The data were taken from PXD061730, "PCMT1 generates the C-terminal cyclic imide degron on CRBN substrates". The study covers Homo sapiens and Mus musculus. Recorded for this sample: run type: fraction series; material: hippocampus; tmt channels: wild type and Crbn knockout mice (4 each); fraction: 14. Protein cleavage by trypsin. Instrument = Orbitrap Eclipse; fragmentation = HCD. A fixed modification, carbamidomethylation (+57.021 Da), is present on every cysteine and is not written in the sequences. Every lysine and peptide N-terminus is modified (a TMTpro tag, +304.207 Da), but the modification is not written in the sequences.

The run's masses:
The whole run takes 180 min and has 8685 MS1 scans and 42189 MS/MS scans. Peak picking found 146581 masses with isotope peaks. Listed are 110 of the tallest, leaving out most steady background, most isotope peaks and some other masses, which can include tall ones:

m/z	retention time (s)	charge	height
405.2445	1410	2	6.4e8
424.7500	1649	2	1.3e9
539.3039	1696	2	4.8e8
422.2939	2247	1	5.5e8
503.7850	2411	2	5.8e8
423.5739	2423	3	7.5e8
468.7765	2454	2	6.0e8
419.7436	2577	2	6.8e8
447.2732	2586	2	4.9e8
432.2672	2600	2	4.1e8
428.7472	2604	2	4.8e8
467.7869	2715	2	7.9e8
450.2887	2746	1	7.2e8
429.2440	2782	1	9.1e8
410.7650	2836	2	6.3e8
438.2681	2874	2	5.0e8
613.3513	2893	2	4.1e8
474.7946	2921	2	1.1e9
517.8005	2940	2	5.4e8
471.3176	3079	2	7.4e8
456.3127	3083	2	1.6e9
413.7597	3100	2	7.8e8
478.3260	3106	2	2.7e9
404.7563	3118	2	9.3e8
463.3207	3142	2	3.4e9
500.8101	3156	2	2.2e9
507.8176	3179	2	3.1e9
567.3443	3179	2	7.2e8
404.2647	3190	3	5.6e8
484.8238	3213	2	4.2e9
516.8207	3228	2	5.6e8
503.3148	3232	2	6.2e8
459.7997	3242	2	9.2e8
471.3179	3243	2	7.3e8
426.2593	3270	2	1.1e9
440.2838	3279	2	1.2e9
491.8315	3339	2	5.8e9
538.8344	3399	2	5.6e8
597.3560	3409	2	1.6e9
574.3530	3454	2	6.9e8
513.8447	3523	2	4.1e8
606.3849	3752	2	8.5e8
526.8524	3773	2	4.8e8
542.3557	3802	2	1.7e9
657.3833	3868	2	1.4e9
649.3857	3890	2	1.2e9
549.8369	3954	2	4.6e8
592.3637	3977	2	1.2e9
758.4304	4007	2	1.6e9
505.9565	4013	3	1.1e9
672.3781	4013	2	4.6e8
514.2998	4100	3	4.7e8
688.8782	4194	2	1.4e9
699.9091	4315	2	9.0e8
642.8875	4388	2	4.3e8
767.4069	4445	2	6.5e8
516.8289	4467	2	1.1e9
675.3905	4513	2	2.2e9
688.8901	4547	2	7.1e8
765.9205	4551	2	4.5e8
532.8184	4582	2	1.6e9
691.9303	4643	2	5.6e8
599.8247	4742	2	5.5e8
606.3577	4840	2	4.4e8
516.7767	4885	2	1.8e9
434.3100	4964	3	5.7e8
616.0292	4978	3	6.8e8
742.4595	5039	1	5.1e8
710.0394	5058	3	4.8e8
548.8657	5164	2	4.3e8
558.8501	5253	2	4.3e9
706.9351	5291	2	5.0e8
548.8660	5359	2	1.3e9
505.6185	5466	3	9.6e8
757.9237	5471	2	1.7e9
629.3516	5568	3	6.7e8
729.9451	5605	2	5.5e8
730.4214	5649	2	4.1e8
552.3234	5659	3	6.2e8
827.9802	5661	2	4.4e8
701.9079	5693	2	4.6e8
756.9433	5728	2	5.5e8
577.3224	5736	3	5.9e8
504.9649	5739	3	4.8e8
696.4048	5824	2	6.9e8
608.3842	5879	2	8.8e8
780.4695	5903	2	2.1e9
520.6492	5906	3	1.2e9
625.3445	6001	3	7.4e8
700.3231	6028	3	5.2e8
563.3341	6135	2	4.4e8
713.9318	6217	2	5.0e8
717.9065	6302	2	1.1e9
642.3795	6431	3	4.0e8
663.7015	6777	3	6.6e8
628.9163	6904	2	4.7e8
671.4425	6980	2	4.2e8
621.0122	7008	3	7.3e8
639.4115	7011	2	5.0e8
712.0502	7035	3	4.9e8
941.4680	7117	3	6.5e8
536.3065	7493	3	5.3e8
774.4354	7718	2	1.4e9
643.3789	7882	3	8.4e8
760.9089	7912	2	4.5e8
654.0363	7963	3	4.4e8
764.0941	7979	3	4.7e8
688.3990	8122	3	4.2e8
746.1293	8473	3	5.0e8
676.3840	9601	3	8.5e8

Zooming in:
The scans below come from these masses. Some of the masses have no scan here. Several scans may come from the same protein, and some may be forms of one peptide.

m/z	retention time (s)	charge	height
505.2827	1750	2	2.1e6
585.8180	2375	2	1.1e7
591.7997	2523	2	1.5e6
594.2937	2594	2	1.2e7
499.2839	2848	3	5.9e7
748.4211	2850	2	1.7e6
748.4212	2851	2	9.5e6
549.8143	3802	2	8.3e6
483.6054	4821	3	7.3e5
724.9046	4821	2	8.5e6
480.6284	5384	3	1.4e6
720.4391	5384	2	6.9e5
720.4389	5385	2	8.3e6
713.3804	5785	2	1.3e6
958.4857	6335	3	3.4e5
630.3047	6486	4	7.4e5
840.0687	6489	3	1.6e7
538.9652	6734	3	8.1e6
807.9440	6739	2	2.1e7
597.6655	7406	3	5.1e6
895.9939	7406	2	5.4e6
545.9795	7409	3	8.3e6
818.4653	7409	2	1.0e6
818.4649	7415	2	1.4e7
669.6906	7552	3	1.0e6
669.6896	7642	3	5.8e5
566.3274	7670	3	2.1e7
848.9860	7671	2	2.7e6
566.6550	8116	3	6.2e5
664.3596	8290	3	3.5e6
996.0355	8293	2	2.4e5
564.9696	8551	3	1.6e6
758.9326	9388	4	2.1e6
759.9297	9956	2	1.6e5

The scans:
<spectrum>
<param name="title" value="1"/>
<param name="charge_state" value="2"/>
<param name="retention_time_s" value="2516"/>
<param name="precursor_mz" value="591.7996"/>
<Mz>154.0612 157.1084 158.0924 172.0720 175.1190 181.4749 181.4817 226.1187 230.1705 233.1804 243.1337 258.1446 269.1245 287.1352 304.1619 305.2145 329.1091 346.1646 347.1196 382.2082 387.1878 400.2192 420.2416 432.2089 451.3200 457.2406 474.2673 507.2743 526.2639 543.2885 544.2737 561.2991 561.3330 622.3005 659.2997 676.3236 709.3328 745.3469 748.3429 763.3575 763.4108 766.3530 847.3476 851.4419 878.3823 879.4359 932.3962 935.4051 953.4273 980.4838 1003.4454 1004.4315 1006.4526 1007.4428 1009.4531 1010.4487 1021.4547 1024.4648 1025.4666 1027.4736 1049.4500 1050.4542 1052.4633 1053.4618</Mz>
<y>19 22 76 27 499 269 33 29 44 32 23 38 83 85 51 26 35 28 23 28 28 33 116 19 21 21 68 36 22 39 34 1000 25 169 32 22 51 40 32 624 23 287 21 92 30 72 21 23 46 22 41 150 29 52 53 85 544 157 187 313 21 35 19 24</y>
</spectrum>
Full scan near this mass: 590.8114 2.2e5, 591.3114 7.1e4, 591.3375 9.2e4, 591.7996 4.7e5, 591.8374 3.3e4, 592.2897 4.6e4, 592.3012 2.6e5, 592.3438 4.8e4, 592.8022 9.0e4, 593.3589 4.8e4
Peptide matches:
1. DSDSGLER (confident, 99%)
Source protein: Myeloid leukemia factor 1 (Mlf1, Q9QWV4)
Peak identities:
  157.1084 y1-H2O
  158.0924 y1-NH3
  175.1190 y1
  243.1337 int LE
  258.1446 int SGL
  287.1352 y2-NH3
  304.1619 y2
  305.2145 cleaved tag
  347.1196 int SDSG
  387.1878 int SGLE
  400.2192 y3-NH3
  420.2416 b1
  457.2406 y4-NH3
  474.2673 y4
  507.2743 b2
  543.2885 y5-H2O
  544.2737 y5-NH3
  561.2991 y5
  622.3005 b3
  659.2997 y6-NH3
  676.3236 y6
  709.3328 b4
  745.3469 y7-H2O
  748.3429 b5-H2O
  763.3575 y7
  766.3530 b5
  851.4419 a6
  879.4359 b6

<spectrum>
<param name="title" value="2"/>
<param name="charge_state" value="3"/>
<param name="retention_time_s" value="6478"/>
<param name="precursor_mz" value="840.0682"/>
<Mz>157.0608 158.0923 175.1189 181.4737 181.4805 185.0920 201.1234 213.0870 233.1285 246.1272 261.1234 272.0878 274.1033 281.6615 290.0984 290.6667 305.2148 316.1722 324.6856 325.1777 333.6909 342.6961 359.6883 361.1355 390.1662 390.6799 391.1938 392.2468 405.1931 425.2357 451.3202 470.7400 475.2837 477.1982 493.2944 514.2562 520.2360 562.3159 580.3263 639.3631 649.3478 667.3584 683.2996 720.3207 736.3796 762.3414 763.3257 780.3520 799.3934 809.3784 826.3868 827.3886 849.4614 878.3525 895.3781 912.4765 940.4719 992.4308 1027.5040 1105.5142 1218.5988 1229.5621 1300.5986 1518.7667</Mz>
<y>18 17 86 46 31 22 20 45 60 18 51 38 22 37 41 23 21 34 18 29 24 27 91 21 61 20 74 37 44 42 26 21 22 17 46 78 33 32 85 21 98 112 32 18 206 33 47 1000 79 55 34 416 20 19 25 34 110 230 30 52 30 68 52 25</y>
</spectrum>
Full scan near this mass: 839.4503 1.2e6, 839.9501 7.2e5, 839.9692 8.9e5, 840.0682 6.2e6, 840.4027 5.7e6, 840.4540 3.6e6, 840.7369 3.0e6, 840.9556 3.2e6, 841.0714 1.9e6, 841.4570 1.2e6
Peptide matches:
1. STSSCISSDALLPDPYESER (confident, 99%)
Source protein: Histone-lysine N-methyltransferase SETD7 (Setd7, Q8VHL1)
Peak identities:
  158.0923 y1-NH3
  175.1189 y1
  185.0920 int PD-CO
  201.1234 int IS
  213.0870 int PD
  233.1285 int PY-CO
  261.1234 int PY
  272.0878 int SSD-H2O
  274.1033 int SDA
  290.0984 int SSD
  305.2148 cleaved tag
  361.1355 int SSDA
  390.1662 int PYE
  390.6799 y6 2+
  391.1938 y3
  392.2468 b1
  475.2837 b2-H2O
  477.1982 int PYES
  493.2944 b2
  520.2360 y4
  562.3159 b3-H2O
  580.3263 b3
  639.3631 a4
  649.3478 b4-H2O
  667.3584 b4
  683.2996 y5
  762.3414 y6-H2O
  763.3257 y6-NH3
  780.3520 y6
  799.3934 a5
  809.3784 b5-H2O
  827.3886 b5
  878.3525 y7-NH3
  895.3781 y7
  912.4765 a6
  940.4719 b6
  992.4308 y8
  1027.5040 b7
  1105.5142 y9
  1218.5988 y10
  1229.5621 b9
  1300.5986 b10

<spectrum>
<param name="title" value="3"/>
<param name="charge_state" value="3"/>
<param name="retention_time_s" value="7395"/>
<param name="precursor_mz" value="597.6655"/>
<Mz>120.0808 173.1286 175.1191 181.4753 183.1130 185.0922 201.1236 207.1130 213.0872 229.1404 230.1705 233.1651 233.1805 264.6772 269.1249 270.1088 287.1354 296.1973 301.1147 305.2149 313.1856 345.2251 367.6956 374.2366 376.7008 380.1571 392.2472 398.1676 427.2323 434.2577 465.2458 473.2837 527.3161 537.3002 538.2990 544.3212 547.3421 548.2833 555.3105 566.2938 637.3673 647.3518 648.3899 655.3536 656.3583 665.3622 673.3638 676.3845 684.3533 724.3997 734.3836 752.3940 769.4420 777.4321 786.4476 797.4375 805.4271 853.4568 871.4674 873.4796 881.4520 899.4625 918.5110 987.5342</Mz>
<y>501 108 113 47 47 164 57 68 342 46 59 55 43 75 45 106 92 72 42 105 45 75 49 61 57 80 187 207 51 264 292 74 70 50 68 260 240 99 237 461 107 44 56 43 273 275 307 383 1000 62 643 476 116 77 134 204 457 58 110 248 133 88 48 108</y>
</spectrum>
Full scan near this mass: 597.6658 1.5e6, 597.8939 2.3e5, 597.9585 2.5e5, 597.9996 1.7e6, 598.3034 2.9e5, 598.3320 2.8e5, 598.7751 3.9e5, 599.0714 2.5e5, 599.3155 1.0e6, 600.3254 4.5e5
Peptide matches:
1. ELEELSLEAQGIR (confident, 99%)
Source protein: Eukaryotic translation initiation factor 5B (Eif5b, Q05D44)
Peak identities:
  175.1191 y1
  305.2149 cleaved tag
  345.2251 y3
  434.2577 b1
  473.2837 y4
  544.3212 y5
  547.3421 b2
  648.3899 a3
  655.3536 y6-H2O
  673.3638 y6
  676.3845 b3
  777.4321 a4
  786.4476 y7
  805.4271 b4
  873.4796 y8
  918.5110 b5
  987.5342 b6-H2O

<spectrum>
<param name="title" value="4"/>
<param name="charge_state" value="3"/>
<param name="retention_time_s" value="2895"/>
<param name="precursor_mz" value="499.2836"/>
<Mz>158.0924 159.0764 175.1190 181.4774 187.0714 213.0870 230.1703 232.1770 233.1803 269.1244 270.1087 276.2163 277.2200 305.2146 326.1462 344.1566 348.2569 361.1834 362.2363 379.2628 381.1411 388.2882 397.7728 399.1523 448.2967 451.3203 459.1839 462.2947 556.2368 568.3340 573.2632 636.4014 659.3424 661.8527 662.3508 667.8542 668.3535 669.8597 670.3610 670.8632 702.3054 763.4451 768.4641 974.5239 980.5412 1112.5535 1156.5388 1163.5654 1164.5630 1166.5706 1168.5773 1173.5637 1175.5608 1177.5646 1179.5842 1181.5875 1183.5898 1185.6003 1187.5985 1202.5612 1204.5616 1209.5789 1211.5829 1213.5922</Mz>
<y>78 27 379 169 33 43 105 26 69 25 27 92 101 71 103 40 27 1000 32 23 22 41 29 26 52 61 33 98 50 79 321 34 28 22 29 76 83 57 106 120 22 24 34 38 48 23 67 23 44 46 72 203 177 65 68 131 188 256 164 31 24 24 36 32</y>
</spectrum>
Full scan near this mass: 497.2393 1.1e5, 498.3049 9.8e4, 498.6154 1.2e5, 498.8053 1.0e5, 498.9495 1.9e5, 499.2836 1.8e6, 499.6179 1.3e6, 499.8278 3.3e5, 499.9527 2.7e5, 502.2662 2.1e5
Peptide matches:
1. GKEPDGER (confident, 99%)
Source protein: CB1 cannabinoid receptor-interacting protein 1 (Cnrip1, Q5M8N0)
Peak identities:
  158.0924 y1-NH3
  175.1190 y1
  270.1087 int PDG
  305.2146 cleaved tag
  344.1566 y3-NH3
  361.1834 y3
  362.2363 b1
  397.7728 b2 2+
  399.1523 int EPDG
  459.1839 y4-NH3
  462.2947 b3 2+
  556.2368 y5-NH3
  568.3340 b5 2+
  573.2632 y5
  702.3054 y6

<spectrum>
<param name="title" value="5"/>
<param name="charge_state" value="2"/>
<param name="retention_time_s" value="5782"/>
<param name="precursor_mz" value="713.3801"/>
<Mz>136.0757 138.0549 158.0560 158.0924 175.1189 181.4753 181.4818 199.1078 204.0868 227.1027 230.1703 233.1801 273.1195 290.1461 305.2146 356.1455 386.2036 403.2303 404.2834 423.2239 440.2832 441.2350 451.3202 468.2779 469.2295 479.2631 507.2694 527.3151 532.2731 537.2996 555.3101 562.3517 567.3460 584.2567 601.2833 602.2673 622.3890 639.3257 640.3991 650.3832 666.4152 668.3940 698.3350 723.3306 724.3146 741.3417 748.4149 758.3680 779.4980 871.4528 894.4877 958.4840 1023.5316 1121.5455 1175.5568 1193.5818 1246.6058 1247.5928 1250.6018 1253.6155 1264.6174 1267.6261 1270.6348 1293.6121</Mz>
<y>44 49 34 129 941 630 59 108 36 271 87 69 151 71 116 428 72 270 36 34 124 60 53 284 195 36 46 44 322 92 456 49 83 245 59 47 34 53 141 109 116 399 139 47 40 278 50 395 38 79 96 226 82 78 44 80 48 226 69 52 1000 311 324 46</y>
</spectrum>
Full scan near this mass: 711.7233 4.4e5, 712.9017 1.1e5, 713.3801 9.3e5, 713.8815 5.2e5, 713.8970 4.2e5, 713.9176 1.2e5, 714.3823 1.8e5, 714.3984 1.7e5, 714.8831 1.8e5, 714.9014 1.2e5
Peptide matches:
1. YSIPEELDR (confident, 99%)
Source protein: Pcdhgb7 protein (Pcdhgb7, Q6NXY6)
Peak identities:
  136.0757 immonium Y
  158.0924 y1-NH3
  175.1189 y1
  199.1078 int PE-CO
  227.1027 int PE
  273.1195 y2-NH3
  290.1461 y2
  305.2146 cleaved tag
  356.1455 int PEE
  386.2036 y3-NH3
  403.2303 y3
  440.2832 a1
  468.2779 b1
  469.2295 int IPEE
  527.3151 a2
  532.2731 y4
  537.2996 b2-H2O
  555.3101 b2
  584.2567 int PEELD
  640.3991 a3
  650.3832 b3-H2O
  668.3940 b3
  741.3417 y6-NH3
  758.3680 y6
  871.4528 y7
  894.4877 b5
  958.4840 y8
  1023.5316 b6

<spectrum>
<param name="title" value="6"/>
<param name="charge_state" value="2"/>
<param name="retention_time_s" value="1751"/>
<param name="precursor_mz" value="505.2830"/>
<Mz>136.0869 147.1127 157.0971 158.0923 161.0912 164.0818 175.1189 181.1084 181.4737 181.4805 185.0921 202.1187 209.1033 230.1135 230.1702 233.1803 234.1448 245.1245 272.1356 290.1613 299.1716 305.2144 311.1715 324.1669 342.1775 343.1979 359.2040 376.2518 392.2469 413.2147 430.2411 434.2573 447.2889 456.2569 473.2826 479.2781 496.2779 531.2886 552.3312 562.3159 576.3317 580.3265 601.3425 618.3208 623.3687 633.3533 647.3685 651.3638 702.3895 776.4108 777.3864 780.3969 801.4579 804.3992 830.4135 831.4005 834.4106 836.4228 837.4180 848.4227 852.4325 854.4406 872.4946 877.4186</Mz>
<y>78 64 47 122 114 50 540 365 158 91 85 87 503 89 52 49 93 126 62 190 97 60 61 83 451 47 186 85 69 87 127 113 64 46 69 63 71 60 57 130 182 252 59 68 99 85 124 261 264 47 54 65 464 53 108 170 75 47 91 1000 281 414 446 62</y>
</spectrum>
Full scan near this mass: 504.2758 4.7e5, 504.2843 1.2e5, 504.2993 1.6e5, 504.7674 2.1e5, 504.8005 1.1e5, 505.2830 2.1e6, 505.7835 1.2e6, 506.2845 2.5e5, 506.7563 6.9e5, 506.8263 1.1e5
Peptide matches:
1. SSTAPSR (confident, 99%)
Source protein: Ubiquitin carboxyl-terminal hydrolase 4 (Usp4, P35123)
Peak identities:
  158.0923 y1-NH3
  175.1189 y1
  245.1245 y2-NH3
  305.2144 cleaved tag
  342.1775 y3-NH3
  359.2040 y3
  392.2469 b1
  413.2147 y4-NH3
  430.2411 y4
  479.2781 b2
  496.2779 prec-H2O 2+
  531.2886 y5
  552.3312 a3
  562.3159 b3-H2O
  580.3265 b3
  618.3208 y6
  623.3687 a4
  633.3533 b4-H2O
  651.3638 b4

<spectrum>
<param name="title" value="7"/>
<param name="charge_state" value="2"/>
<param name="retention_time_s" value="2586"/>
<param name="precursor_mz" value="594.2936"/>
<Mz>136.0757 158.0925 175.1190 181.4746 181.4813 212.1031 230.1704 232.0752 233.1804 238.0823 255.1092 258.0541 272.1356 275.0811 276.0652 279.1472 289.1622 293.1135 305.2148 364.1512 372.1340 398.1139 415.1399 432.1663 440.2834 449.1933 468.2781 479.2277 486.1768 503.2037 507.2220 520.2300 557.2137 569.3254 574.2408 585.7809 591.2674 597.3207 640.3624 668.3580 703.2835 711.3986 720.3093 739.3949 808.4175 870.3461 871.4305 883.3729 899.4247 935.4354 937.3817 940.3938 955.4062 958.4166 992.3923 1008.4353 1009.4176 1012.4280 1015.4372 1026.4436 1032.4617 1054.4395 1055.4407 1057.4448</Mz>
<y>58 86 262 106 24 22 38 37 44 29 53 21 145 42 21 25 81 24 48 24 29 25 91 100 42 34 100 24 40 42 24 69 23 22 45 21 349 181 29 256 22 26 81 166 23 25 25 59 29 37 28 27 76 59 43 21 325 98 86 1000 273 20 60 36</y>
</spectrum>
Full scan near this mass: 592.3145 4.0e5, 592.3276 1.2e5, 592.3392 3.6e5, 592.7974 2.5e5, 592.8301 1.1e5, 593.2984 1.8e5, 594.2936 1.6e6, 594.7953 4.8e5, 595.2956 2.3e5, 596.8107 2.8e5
Peptide matches:
1. YEAACNR (confident, 99%)
Source protein: Integrin-linked kinase-associated serine/threonine phosphatase 2C (Ilkap, Q8R0F6)
Peak identities:
  136.0757 immonium Y
  158.0925 y1-NH3
  175.1190 y1
  232.0752 int AC
  272.1356 y2-NH3
  275.0811 int CN
  289.1622 y2
  305.2148 cleaved tag
  432.1663 y3-NH3
  440.2834 a1
  449.1933 y3
  468.2781 b1
  503.2037 y4-NH3
  520.2300 y4
  569.3254 a2
  574.2408 y5-NH3
  585.7809 prec-NH3 2+
  591.2674 y5
  597.3207 b2
  640.3624 a3
  668.3580 b3
  703.2835 y6-NH3
  711.3986 a4
  720.3093 y6
  739.3949 b4
  871.4305 a5
  899.4247 b5

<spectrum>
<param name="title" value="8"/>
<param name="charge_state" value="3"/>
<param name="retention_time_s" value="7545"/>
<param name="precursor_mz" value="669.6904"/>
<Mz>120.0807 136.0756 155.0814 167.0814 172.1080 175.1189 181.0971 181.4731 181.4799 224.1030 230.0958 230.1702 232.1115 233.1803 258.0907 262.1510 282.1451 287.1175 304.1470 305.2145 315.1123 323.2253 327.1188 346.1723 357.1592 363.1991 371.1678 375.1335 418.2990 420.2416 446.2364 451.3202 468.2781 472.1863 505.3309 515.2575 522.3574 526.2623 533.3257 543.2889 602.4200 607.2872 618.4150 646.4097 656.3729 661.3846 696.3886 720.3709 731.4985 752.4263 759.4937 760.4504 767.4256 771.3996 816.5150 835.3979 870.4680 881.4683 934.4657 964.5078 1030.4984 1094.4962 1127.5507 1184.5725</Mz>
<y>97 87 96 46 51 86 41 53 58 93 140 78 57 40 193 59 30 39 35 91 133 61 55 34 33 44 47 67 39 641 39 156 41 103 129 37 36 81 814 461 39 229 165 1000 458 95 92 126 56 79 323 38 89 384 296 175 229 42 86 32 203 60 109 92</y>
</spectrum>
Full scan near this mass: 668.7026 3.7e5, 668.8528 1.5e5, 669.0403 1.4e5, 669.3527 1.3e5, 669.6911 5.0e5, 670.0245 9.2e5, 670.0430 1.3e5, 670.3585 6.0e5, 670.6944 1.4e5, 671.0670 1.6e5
Peptide matches:
1. DLLLGPCVDLPM(ox)TSR (confident, 99%)
Source protein: Rho guanine nucleotide exchange factor 2 (Arhgef2, Q60875)
Peak identities:
  155.0814 int GP
  175.1189 y1
  230.0958 int PC-CO
  258.0907 int PC
  262.1510 y2
  304.1470 y5 2+
  305.2145 cleaved tag
  315.1123 int GPC
  346.1723 y3-NH3
  357.1592 int PCV
  363.1991 y3
  375.1335 int CVD
  420.2416 b1
  446.2364 y4-CH4SO
  472.1863 int PCVD
  505.3309 a2
  533.3257 b2
  543.2889 y5-CH4SO
  607.2872 y5
  618.4150 a3
  646.4097 b3
  656.3729 y6-CH4SO
  720.3709 y6
  731.4985 a4
  759.4937 b4
  771.3996 y7-CH4SO
  816.5150 b5
  835.3979 y7
  870.4680 y8-CH4SO
  934.4657 y8
  1030.4984 y9-CH4SO
  1094.4962 y9
  1127.5507 y10-CH4SO
  1184.5725 y11-CH4SO

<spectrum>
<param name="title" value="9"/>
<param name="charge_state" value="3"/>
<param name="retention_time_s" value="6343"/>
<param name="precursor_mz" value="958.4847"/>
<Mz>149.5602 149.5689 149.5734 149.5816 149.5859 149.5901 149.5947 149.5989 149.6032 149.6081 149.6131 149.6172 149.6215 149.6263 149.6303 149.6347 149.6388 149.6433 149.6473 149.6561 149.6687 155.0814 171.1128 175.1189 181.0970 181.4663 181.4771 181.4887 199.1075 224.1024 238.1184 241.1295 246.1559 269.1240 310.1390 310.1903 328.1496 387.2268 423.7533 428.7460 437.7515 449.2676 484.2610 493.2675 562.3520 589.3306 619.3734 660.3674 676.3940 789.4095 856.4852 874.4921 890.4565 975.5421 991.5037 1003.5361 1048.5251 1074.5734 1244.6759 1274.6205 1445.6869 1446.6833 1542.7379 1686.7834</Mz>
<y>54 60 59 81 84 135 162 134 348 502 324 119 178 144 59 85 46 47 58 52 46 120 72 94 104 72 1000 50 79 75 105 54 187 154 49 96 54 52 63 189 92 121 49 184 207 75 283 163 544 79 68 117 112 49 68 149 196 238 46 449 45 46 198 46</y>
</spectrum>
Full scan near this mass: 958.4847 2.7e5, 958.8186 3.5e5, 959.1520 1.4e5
Peptide matches:
1. GSLGGPTEALGSPGNPEGTTEATLEAR (confident, 99%)
Source protein: Paxillin (Pxn, A0A1D5RMM8)
Peak identities:
  175.1189 y1
  246.1559 y2
  269.1240 int PGN
  310.1390 int PTE-H2O
  328.1496 int PTE
  449.2676 b2
  562.3520 b3
  589.3306 y5
  619.3734 b4
  660.3674 y6
  676.3940 b5
  789.4095 y7
  856.4852 b7-H2O
  874.4921 b7
  890.4565 y8
  975.5421 a8
  991.5037 y9
  1003.5361 b8
  1048.5251 y10
  1074.5734 b9
  1244.6759 b11
  1274.6205 y12
  1445.6869 y14
  1446.6833 y14 13C
  1542.7379 y15
  1686.7834 y17

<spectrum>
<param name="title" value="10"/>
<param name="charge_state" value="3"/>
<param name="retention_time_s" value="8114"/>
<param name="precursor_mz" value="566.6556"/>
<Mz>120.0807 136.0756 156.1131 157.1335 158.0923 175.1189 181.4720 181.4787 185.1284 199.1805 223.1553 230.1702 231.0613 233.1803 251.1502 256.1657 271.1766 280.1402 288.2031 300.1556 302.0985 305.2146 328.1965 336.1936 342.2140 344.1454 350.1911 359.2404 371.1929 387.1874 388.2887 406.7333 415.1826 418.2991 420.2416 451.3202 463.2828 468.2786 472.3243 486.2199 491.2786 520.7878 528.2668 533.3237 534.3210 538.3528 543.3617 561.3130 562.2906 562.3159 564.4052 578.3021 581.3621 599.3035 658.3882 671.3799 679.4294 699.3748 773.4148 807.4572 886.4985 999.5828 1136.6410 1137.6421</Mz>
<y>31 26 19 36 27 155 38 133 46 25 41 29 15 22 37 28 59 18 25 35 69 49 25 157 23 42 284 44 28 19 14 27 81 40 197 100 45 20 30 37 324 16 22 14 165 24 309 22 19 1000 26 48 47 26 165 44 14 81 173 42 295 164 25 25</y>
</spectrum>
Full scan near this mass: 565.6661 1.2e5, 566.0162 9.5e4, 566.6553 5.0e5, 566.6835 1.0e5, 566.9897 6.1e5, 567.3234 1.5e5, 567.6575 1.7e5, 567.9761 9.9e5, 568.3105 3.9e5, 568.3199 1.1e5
Peptide matches:
1. DAAHLLN(deam)DALAIR (confident, 99%)
Source protein: Kinesin light chain 2 (Klc2, O88448)
Peak identities:
  157.1335 int AL-CO
  158.0923 y1-NH3
  175.1189 y1
  185.1284 int AL
  223.1553 int HL-CO
  231.0613 int N(deam)D
  251.1502 int HL
  256.1657 int ALA
  271.1766 y2-NH3
  280.1402 int AAH
  288.2031 y2
  300.1556 int DAL
  302.0985 int N(deam)DA
  305.2146 cleaved tag
  342.2140 y3-NH3
  344.1454 int LN(deam)D
  350.1911 b4 2+
  359.2404 y3
  371.1929 int DALA
  406.7333 b5 2+
  415.1826 int LN(deam)DA
  420.2416 b1
  472.3243 y4
  491.2786 b2
  520.7878 b7 2+
  534.3210 a3
  543.3617 y5
  562.3159 b3
  578.3021 b8 2+
  658.3882 y6
  671.3799 a4
  699.3748 b4
  773.4148 y7
  886.4985 y8
  999.5828 y9
  1136.6410 y10
  1137.6421 y10 13C

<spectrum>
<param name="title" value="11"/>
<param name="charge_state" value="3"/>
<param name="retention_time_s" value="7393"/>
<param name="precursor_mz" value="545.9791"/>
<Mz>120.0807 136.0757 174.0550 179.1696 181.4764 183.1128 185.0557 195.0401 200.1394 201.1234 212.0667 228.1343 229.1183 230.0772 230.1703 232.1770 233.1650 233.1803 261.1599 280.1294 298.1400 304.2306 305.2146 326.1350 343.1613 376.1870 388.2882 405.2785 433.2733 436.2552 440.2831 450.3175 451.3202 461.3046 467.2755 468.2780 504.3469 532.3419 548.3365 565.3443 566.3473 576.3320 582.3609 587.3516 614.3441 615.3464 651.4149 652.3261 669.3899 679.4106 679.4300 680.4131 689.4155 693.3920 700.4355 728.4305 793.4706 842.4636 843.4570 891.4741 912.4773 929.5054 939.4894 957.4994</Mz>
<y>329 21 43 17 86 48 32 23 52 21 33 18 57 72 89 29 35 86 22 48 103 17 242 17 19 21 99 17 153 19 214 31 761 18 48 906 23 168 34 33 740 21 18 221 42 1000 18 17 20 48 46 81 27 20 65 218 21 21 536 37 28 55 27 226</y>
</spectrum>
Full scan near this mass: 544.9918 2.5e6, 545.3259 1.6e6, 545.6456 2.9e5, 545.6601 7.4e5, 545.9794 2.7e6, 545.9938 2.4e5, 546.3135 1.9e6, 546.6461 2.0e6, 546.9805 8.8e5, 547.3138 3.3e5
Peptide matches:
1. YFLDNLDK (confident, 99%)
Source protein: Guanine nucleotide-binding protein subunit alpha-13 (Gna13, P27601)
Peak identities:
  120.0807 immonium F
  136.0757 immonium Y
  200.1394 int NL-CO
  201.1234 int LD-CO
  228.1343 int NL
  229.1183 int LD
  230.0772 int DN
  233.1650 int FL-CO
  261.1599 int FL
  305.2146 cleaved tag
  343.1613 int LDN
  376.1870 int FLD
  440.2831 a1
  451.3202 y1
  468.2780 b1
  548.3365 y2-H2O
  566.3473 y2
  587.3516 a2
  615.3464 b2
  679.4300 y3
  700.4355 a3
  728.4305 b3
  793.4706 y4
  843.4570 b4
  891.4741 y5-NH3
  929.5054 a5
  939.4894 b5-H2O
  957.4994 b5

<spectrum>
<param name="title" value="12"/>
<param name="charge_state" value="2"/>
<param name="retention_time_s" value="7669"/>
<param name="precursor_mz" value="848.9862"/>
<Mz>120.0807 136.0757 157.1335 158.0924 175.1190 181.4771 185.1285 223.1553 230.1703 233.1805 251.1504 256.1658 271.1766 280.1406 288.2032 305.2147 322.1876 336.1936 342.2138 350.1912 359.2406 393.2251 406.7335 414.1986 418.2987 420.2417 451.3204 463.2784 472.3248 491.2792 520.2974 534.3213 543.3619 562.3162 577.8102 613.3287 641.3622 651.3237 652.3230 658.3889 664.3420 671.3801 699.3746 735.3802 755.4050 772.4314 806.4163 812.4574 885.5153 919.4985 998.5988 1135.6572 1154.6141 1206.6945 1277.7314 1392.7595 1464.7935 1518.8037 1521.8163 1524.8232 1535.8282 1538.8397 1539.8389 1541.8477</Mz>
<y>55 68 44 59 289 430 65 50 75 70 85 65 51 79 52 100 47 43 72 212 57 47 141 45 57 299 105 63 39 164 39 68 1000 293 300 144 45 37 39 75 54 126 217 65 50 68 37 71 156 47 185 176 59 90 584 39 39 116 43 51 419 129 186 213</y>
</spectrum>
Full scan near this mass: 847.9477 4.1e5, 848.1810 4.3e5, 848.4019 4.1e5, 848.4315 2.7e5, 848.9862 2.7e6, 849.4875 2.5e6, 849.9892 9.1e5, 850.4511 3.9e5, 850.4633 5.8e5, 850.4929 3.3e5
Compared with scan 10, this peptide measures about 0.99 Da lighter. Shared peaks include scan 10's b3, b4, y1, y2, y3, y4, y5 and y6. Moved by the same mass, divided by the ion's charge: scan 10's b7 2+ to 520.2974, b8 2+ to 577.8102, y7 to 772.4314, y8 to 885.5153, y9 to 998.5988.
Peptide matches:
1. DAAHLLNDALAIR (confident, 99%)
Source protein: Kinesin light chain 2 (Klc2, O88448)
Peak identities:
  157.1335 int AL-CO
  158.0924 y1-NH3
  175.1190 y1
  185.1285 int AL
  223.1553 int HL-CO
  251.1504 int HL
  256.1658 int ALA
  271.1766 y2-NH3
  280.1406 int AAH
  288.2032 y2
  305.2147 cleaved tag
  322.1876 int AHL
  342.2138 y3-NH3
  359.2406 y3
  393.2251 int AAHL
  414.1986 int LNDA
  420.2417 b1
  463.2784 b6 2+
  472.3248 y4
  491.2792 b2
  520.2974 b7 2+
  534.3213 a3
  543.3619 y5
  562.3162 b3
  577.8102 b8 2+
  613.3287 b9 2+
  641.3622 y6-NH3
  658.3889 y6
  671.3801 a4
  699.3746 b4
  755.4050 y7-NH3
  772.4314 y7
  812.4574 b5
  885.5153 y8
  998.5988 y9
  1135.6572 y10
  1154.6141 b8
  1206.6945 y11
  1277.7314 y12

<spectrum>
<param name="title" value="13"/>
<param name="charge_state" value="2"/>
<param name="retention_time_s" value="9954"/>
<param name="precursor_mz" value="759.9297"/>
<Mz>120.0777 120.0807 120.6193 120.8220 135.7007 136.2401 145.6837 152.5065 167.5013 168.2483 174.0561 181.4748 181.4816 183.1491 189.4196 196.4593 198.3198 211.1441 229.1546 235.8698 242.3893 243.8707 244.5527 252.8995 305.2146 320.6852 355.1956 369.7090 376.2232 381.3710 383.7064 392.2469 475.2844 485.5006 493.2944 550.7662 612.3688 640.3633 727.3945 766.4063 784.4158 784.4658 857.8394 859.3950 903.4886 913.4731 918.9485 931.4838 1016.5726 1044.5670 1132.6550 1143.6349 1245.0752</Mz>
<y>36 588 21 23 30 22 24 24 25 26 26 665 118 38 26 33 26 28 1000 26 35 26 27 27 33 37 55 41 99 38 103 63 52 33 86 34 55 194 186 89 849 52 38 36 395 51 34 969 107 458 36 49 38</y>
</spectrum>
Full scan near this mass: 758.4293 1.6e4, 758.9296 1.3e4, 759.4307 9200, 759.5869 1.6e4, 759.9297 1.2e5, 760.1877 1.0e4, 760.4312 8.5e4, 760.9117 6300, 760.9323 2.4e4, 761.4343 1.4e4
Peptide matches:
1. STFSGFLVFPL (confident, 99%)
Source protein: Cerebellin-1 (Cbln1, Q9R171) (or a close relative)
Peak identities:
  120.0807 immonium F
  211.1441 y2-H2O
  229.1546 y2
  305.2146 cleaved tag
  376.2232 y3
  392.2469 b1
  493.2944 b2
  612.3688 a3
  640.3633 b3
  727.3945 b4
  766.4063 b5-H2O
  784.4158 b5
  903.4886 a6
  913.4731 b6-H2O
  931.4838 b6
  1016.5726 a7
  1044.5670 b7
  1143.6349 b8

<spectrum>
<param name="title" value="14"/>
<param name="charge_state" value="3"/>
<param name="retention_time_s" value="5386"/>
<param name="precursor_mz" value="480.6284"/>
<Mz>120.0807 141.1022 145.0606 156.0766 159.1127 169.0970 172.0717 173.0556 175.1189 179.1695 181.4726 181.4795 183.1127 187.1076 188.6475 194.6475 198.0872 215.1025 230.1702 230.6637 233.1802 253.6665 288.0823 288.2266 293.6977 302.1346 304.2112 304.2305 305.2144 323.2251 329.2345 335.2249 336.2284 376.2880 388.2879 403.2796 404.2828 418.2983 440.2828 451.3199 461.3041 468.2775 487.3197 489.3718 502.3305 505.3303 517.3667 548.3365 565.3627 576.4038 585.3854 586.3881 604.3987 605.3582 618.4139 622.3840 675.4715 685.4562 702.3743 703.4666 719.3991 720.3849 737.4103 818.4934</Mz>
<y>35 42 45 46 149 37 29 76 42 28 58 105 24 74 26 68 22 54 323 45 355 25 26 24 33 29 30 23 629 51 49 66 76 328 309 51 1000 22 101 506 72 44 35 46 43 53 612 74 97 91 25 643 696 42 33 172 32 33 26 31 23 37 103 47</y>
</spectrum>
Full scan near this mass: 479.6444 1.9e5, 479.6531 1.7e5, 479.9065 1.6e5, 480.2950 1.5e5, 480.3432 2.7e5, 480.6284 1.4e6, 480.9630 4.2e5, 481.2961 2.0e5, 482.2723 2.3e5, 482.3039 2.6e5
Peptide matches:
1. VLSVDGNK (confident, 99%)
Source protein: Transcription elongation factor SPT5 (Supt5h, O55201)
Peak identities:
  145.0606 int DG-CO
  159.1127 int SV-CO
  169.0970 int SV-H2O
  172.0717 int GN
  173.0556 int DG
  187.1076 int SV
  215.1025 int VD
  302.1346 int SVD
  305.2144 cleaved tag
  376.2880 a1
  404.2828 b1
  451.3199 y1
  489.3718 a2
  517.3667 b2
  548.3365 y2-NH3
  565.3627 y2
  576.4038 a3
  586.3881 b3-H2O
  604.3987 b3
  605.3582 y3-NH3
  622.3840 y3
  675.4715 a4
  685.4562 b4-H2O
  703.4666 b4
  719.3991 y4-H2O
  720.3849 y4-NH3
  737.4103 y4
  818.4934 b5

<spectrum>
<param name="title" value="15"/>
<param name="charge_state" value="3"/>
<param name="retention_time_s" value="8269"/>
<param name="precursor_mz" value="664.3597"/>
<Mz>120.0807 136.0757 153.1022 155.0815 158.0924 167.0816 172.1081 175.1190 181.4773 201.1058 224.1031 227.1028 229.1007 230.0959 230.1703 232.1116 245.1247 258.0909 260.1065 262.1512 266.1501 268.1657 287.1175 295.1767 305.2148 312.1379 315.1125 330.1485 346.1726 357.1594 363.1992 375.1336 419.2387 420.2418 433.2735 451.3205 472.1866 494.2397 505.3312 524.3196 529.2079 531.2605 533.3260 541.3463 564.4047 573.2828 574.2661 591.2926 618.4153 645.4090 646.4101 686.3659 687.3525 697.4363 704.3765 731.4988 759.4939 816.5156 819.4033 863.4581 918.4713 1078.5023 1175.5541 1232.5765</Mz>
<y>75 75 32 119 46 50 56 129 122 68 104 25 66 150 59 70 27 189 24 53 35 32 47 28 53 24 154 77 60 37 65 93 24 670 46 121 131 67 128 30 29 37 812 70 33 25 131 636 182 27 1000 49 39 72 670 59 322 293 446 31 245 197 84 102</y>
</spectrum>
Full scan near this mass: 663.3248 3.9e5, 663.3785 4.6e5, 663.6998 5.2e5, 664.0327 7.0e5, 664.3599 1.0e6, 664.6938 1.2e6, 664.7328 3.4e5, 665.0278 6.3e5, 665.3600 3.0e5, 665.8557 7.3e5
Relative to scan 8, the neutral mass is about 15.99 Da lighter. Shared peaks include that scan's b1, b2, b3, b4, b5, y1, y2 and y3. Moved by the same mass: scan 8's y5 to 591.2926, y6 to 704.3765, y7 to 819.4033, y8 to 918.4713, y9 to 1078.5023.
Peptide matches:
1. DLLLGPCVDLPMTSR (confident, 99%)
Source protein: Rho guanine nucleotide exchange factor 2 (Arhgef2, Q60875)
Peak identities:
  155.0815 int GP
  158.0924 y1-NH3
  175.1190 y1
  201.1058 int PM-CO
  229.1007 int PM
  230.0959 int PC-CO
  232.1116 int CV-CO
  245.1247 y2-NH3
  258.0909 int PC
  260.1065 int CV
  262.1512 y2
  268.1657 int LGP
  305.2148 cleaved tag
  312.1379 int PMT-H2O
  315.1125 int GPC
  330.1485 int PMT
  346.1726 y3-NH3
  357.1594 int PCV
  363.1992 y3
  375.1336 int CVD
  420.2418 b1
  472.1866 int PCVD
  494.2397 y4
  505.3312 a2
  533.3260 b2
  573.2828 y5-H2O
  574.2661 y5-NH3
  591.2926 y5
  618.4153 a3
  646.4101 b3
  686.3659 y6-H2O
  687.3525 y6-NH3
  704.3765 y6
  731.4988 a4
  759.4939 b4
  816.5156 b5
  819.4033 y7
  918.4713 y8
  1078.5023 y9
  1175.5541 y10
  1232.5765 y11

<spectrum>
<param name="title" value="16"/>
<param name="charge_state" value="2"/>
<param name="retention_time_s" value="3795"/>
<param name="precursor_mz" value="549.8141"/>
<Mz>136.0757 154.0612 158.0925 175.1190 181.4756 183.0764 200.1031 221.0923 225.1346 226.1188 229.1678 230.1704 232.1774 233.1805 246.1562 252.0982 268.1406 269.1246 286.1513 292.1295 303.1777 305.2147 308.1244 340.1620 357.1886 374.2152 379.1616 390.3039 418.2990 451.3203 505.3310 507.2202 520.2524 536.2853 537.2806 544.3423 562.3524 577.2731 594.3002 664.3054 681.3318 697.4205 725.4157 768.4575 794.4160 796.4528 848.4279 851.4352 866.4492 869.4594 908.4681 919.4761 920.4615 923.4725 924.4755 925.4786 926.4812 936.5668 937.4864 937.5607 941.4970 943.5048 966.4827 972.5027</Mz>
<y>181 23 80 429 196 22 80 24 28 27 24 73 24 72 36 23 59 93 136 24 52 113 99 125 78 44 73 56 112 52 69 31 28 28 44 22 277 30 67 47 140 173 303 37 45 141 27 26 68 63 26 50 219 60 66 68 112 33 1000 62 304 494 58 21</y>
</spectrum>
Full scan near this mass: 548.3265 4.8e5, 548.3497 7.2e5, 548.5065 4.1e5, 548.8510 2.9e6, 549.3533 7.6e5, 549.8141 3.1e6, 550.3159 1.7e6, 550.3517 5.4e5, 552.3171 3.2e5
Peptide matches:
1. LSGYAQR (confident, 99%)
Source protein: [F-actin]-monooxygenase MICAL3 (Mical3, Q8CJ19)
Peak identities:
  136.0757 immonium Y
  158.0925 y1-NH3
  175.1190 y1
  286.1513 y2-NH3
  292.1295 int GYA
  303.1777 y2
  305.2147 cleaved tag
  308.1244 int SGY
  357.1886 y3-NH3
  374.2152 y3
  379.1616 int SGYA
  390.3039 a1
  418.2990 b1
  505.3310 b2
  520.2524 y4-NH3
  537.2806 y4
  544.3423 b3-H2O
  562.3524 b3
  577.2731 y5-NH3
  594.3002 y5
  664.3054 y6-NH3
  681.3318 y6
  697.4205 a4
  725.4157 b4
  768.4575 a5
  796.4528 b5

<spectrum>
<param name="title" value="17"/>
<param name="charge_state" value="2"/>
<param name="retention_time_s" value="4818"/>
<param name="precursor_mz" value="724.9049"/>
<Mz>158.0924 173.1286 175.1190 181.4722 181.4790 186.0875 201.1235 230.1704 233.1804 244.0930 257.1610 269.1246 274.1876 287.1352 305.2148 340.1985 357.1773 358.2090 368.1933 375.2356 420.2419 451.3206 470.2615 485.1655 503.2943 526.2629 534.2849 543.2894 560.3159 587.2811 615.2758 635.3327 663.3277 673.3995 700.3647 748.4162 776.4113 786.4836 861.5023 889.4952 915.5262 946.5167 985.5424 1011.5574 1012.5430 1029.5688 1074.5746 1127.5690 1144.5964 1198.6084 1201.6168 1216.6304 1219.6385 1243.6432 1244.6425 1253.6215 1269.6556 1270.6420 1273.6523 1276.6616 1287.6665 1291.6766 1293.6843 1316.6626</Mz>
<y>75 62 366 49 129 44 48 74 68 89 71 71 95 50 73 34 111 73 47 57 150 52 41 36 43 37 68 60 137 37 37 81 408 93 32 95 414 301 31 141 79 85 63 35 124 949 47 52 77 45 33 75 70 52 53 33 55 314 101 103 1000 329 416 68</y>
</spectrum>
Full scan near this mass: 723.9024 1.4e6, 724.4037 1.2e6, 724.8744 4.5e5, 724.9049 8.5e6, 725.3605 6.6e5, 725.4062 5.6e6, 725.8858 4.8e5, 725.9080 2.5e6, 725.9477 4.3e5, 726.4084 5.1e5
Peptide matches:
1. DNELIGQTVR (confident, 99%)
Source protein: Transcription elongation factor SPT5 (Supt5h, O55201)
Peak identities:
  158.0924 y1-NH3
  173.1286 int TV-CO
  175.1190 y1
  186.0875 int GQ
  201.1235 int TV
  244.0930 int NE
  257.1610 y2-NH3
  269.1246 int GQT-H2O
  274.1876 y2
  287.1352 int GQT
  305.2148 cleaved tag
  357.1773 int NEL
  358.2090 y3-NH3
  375.2356 y3
  420.2419 b1
  470.2615 int NELI
  503.2943 y4
  534.2849 b2
  543.2894 y5-NH3
  560.3159 y5
  635.3327 a3
  663.3277 b3
  673.3995 y6
  748.4162 a4
  776.4113 b4
  786.4836 y7
  861.5023 a5
  889.4952 b5
  915.5262 y8
  946.5167 b6
  1011.5574 y9-H2O
  1012.5430 y9-NH3
  1029.5688 y9
  1074.5746 b7

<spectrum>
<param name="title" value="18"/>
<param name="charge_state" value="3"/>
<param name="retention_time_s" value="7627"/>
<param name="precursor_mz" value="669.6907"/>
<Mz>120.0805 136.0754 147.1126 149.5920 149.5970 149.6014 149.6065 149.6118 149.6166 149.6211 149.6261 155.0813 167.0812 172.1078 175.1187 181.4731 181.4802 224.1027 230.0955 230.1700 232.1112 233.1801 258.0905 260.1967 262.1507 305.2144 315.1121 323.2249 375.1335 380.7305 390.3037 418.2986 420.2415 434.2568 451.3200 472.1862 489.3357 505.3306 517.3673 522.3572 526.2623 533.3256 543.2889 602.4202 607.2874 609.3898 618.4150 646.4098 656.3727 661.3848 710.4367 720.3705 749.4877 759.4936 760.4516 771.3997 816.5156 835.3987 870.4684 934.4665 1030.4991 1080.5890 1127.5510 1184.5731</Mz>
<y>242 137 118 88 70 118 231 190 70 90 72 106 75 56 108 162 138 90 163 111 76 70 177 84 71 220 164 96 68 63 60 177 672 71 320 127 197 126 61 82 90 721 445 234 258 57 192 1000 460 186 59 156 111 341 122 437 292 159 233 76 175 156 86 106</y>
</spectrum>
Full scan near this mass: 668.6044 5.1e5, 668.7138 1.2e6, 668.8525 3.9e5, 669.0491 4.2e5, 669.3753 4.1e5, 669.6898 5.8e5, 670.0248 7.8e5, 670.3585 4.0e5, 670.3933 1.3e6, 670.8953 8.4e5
The same precursor as scan 8. Shared peaks include scan 8's b4, b5, y1, y2, y5, y6, y7 and y8.
Peptide matches:
1. DLLLGPCVDLPM(ox)TSR (confident, 99%)
Source protein: Rho guanine nucleotide exchange factor 2 (Arhgef2, Q60875)
Peak identities:
  175.1187 y1
  262.1507 y2
  305.2144 cleaved tag
  315.1121 int GPC
  375.1335 int CVD
  420.2415 b1
  472.1862 int PCVD
  505.3306 a2
  533.3256 b2
  543.2889 y5-CH4SO
  607.2874 y5
  618.4150 a3
  646.4098 b3
  656.3727 y6-CH4SO
  720.3705 y6
  759.4936 b4
  771.3997 y7-CH4SO
  816.5156 b5
  835.3987 y7
  870.4684 y8-CH4SO
  934.4665 y8
  1030.4991 y9-CH4SO
  1127.5510 y10-CH4SO
  1184.5731 y11-CH4SO

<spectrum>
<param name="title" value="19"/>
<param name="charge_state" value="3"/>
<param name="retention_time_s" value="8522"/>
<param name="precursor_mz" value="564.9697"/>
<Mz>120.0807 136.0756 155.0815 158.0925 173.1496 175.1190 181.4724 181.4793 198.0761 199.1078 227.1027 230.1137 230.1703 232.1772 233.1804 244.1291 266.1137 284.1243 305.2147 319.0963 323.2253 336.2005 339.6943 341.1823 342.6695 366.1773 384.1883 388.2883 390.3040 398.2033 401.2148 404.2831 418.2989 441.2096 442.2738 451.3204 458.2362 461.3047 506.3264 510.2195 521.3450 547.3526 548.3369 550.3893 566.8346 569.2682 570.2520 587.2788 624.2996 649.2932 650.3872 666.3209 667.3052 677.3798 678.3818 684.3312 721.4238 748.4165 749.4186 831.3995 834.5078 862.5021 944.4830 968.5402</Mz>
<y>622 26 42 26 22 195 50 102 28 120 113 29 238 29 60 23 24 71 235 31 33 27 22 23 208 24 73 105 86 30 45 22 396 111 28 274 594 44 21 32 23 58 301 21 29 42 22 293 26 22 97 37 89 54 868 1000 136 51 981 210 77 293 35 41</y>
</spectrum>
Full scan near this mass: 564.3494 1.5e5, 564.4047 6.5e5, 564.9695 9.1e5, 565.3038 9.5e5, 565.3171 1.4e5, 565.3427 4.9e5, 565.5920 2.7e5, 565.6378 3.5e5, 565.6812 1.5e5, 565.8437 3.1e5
Peptide matches:
1. LMEALFPEGPER (confident, 99%)
Source protein: Rho guanine nucleotide exchange factor 2 (Arhgef2, Q60875)
Peak identities:
  120.0807 immonium F
  155.0815 int GP
  158.0925 y1-NH3
  175.1190 y1
  199.1078 int PE-CO
  227.1027 int PE
  266.1137 int PEG-H2O
  284.1243 int PEG
  305.2147 cleaved tag
  342.6695 y6 2+
  384.1883 y3-NH3
  390.3040 a1
  401.2148 y3
  418.2989 b1
  441.2096 y4-NH3
  458.2362 y4
  510.2195 int PEGPE
  521.3450 a2
  569.2682 y5-H2O
  570.2520 y5-NH3
  587.2788 y5
  650.3872 a3
  666.3209 y6-H2O
  667.3052 y6-NH3
  678.3818 b3
  684.3312 y6
  721.4238 a4
  749.4186 b4
  831.3995 y7
  834.5078 a5
  862.5021 b5
  944.4830 y8

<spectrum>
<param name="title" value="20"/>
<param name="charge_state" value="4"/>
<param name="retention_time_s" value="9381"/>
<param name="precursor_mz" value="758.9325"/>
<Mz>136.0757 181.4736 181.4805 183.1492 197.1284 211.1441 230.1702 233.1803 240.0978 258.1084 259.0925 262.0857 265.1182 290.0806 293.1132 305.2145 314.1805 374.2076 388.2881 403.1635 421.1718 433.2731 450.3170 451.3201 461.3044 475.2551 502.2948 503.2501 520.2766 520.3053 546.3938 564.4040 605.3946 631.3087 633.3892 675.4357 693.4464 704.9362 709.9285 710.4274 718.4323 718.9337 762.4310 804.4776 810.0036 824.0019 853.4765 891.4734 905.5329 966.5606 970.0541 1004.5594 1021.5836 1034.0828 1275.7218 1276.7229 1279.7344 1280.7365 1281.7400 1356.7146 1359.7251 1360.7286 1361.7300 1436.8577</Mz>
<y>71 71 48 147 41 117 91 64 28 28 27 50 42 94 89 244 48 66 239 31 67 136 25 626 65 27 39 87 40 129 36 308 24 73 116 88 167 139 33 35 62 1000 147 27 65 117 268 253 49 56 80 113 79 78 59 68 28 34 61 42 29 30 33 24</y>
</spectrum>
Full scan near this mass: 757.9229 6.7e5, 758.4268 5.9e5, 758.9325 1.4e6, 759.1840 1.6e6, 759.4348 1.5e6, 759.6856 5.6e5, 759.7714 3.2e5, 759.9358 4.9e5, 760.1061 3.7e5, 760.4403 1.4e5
Peptide matches:
1. QSLEELKPIYEQICEIK (confident, 99%)
Source protein: GTP-binding protein Di-Ras2 (Diras2, Q5PR73)
Peak identities:
  136.0757 immonium Y
  183.1492 int PI-CO
  211.1441 int PI
  240.0978 int EQ-H2O
  258.1084 int EQ
  259.0925 int EE
  262.0857 int CE-CO
  265.1182 int YE-CO
  290.0806 int CE
  293.1132 int YE
  305.2145 cleaved tag
  374.2076 int PIY
  403.1635 int ICE
  421.1718 int YEQ
  433.2731 b1
  451.3201 y1
  502.2948 b2-H2O
  503.2501 int PIYE
  520.3053 b2
  546.3938 y2-H2O
  564.4040 y2
  605.3946 a3
  631.3087 int PIYEQ
  633.3892 b3
  675.4357 y3-H2O
  693.4464 y3
  709.9285 b7-H2O 2+
  710.4274 b7-NH3 2+
  718.9337 b7 2+
  762.4310 b4
  804.4776 int EELK
  824.0019 b9 2+
  853.4765 y4
  891.4734 b5
  905.5329 b10 2+
  966.5606 y5
  970.0541 b11 2+
  1004.5594 b6
  1034.0828 b12 2+
  1436.8577 b7

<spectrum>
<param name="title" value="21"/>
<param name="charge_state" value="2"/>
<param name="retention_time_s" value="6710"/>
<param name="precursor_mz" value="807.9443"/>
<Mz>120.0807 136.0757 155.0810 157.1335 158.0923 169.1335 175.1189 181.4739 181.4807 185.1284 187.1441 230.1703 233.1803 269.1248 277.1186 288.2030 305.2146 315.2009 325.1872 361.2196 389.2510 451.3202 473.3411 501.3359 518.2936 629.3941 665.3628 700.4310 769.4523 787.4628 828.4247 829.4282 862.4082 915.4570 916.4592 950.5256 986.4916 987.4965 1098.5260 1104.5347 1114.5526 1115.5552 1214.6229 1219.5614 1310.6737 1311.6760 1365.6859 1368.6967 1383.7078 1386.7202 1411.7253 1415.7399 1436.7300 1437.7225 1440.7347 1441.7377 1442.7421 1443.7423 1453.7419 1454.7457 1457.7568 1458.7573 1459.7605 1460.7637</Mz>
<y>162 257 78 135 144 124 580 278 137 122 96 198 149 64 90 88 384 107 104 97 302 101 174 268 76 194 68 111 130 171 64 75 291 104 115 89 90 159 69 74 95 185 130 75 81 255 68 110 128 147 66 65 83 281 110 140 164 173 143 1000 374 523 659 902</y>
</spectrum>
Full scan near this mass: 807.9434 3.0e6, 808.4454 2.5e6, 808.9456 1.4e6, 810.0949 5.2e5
Peptide matches:
1. PVQASYFETLR (confident, 99%)
Source protein: Diphosphoinositol polyphosphate phosphohydrolase 1 (Nudt3, Q9JI46)
Peak identities:
  120.0807 immonium F
  136.0757 immonium Y
  158.0923 y1-NH3
  175.1189 y1
  288.2030 y2
  305.2146 cleaved tag
  389.2510 y3
  473.3411 a2
  501.3359 b2
  518.2936 y4
  629.3941 b3
  665.3628 y5
  700.4310 b4
  769.4523 b5-H2O
  787.4628 b5
  828.4247 y6
  915.4570 y7
  916.4592 y7 13C
  950.5256 b6
  986.4916 y8
  1114.5526 y9

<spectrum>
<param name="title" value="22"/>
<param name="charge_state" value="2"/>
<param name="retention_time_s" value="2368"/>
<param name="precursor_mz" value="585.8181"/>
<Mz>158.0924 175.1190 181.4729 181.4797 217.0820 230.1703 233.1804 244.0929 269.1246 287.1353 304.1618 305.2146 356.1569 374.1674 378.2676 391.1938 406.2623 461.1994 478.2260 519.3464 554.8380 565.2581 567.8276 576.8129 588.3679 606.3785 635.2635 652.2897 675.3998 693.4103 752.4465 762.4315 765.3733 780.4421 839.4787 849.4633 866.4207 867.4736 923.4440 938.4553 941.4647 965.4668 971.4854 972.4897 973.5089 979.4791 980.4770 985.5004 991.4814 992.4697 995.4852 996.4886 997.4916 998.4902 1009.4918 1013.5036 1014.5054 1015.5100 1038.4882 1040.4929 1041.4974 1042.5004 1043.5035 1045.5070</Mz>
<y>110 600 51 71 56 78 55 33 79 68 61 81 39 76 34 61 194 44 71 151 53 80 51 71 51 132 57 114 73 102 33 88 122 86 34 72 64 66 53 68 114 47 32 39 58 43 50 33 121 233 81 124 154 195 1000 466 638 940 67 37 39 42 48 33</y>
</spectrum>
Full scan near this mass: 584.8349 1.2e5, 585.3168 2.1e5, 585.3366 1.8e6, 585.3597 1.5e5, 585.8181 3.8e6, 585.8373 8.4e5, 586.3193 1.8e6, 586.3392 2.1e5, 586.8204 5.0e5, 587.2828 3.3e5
Peptide matches:
1. TISSSSER (confident, 99%)
Source protein: Phosphatidylinositol-3-phosphate phosphatase MTMR1 (Mtmr1, Q9Z2C4)
Peak identities:
  158.0924 y1-NH3
  175.1190 y1
  287.1353 y2-NH3
  304.1618 y2
  305.2146 cleaved tag
  374.1674 y3-NH3
  378.2676 a1
  391.1938 y3
  406.2623 b1
  461.1994 y4-NH3
  478.2260 y4
  519.3464 b2
  565.2581 y5
  576.8129 prec-H2O 2+
  588.3679 b3-H2O
  606.3785 b3
  635.2635 y6-NH3
  652.2897 y6
  675.3998 b4-H2O
  693.4103 b4
  752.4465 a5
  762.4315 b5-H2O
  765.3733 y7
  780.4421 b5
  839.4787 a6
  849.4633 b6-H2O
  867.4736 b6

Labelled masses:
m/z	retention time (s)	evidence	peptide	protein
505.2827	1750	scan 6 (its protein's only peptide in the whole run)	SSTAPSR	Usp4 (rests on one peptide)
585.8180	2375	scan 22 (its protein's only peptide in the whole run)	TISSSSER	Mtmr1 (rests on one peptide)
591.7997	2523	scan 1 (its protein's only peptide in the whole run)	DSDSGLER	Mlf1 (rests on one peptide)
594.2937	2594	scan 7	YEAACNR	Ilkap
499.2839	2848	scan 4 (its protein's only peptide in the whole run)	GKEPDGER	Cnrip1 (rests on one peptide)
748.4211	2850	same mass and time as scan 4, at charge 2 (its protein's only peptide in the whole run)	GKEPDGER	Cnrip1 (rests on one peptide)
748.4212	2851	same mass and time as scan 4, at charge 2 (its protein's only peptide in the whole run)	GKEPDGER	Cnrip1 (rests on one peptide)
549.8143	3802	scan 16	LSGYAQR	Mical3
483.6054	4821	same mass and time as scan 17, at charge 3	DNELIGQTVR	Supt5h
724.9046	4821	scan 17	DNELIGQTVR	Supt5h
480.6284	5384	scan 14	VLSVDGNK	Supt5h
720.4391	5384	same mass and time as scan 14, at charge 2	VLSVDGNK	Supt5h
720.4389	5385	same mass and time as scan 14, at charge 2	VLSVDGNK	Supt5h
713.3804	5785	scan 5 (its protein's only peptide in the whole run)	YSIPEELDR	Pcdhgb7 (rests on one peptide)
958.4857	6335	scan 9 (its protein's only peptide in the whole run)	GSLGGPTEALGSPGNPEGTTEATLEAR	Pxn (rests on one peptide)
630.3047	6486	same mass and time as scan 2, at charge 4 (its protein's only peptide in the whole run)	STSSCISSDALLPDPYESER	Setd7 (rests on one peptide)
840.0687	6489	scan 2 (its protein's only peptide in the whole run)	STSSCISSDALLPDPYESER	Setd7 (rests on one peptide)
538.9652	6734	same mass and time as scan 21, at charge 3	PVQASYFETLR	Nudt3
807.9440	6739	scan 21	PVQASYFETLR	Nudt3
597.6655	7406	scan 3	ELEELSLEAQGIR	Eif5b
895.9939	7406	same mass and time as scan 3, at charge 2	ELEELSLEAQGIR	Eif5b
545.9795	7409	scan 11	YFLDNLDK	Gna13
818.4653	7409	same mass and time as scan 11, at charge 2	YFLDNLDK	Gna13
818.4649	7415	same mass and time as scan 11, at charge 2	YFLDNLDK	Gna13
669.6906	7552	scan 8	DLLLGPCVDLPM(ox)TSR	Arhgef2
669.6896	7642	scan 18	DLLLGPCVDLPM(ox)TSR	Arhgef2
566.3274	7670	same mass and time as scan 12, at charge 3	DAAHLLNDALAIR	Klc2
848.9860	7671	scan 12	DAAHLLNDALAIR	Klc2
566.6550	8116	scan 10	DAAHLLN(deam)DALAIR	Klc2
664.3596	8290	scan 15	DLLLGPCVDLPMTSR	Arhgef2
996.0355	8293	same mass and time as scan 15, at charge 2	DLLLGPCVDLPMTSR	Arhgef2
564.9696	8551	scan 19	LMEALFPEGPER	Arhgef2
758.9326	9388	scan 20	QSLEELKPIYEQICEIK	Diras2
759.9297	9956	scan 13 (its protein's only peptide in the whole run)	STFSGFLVFPL	Cbln1 (or a close relative) (rests on one peptide)

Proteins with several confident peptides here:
- Scans 8, 15, 18 and 19: 2 peptides of Rho guanine nucleotide exchange factor 2 (Arhgef2, Q60875). These scans cover residues 668-682 and 761-772 of its 985 residues.
- Scans 14 and 17: 2 peptides of Transcription elongation factor SPT5 (Supt5h, O55201). These scans cover residues 438-445 and 696-705 of its 1082 residues.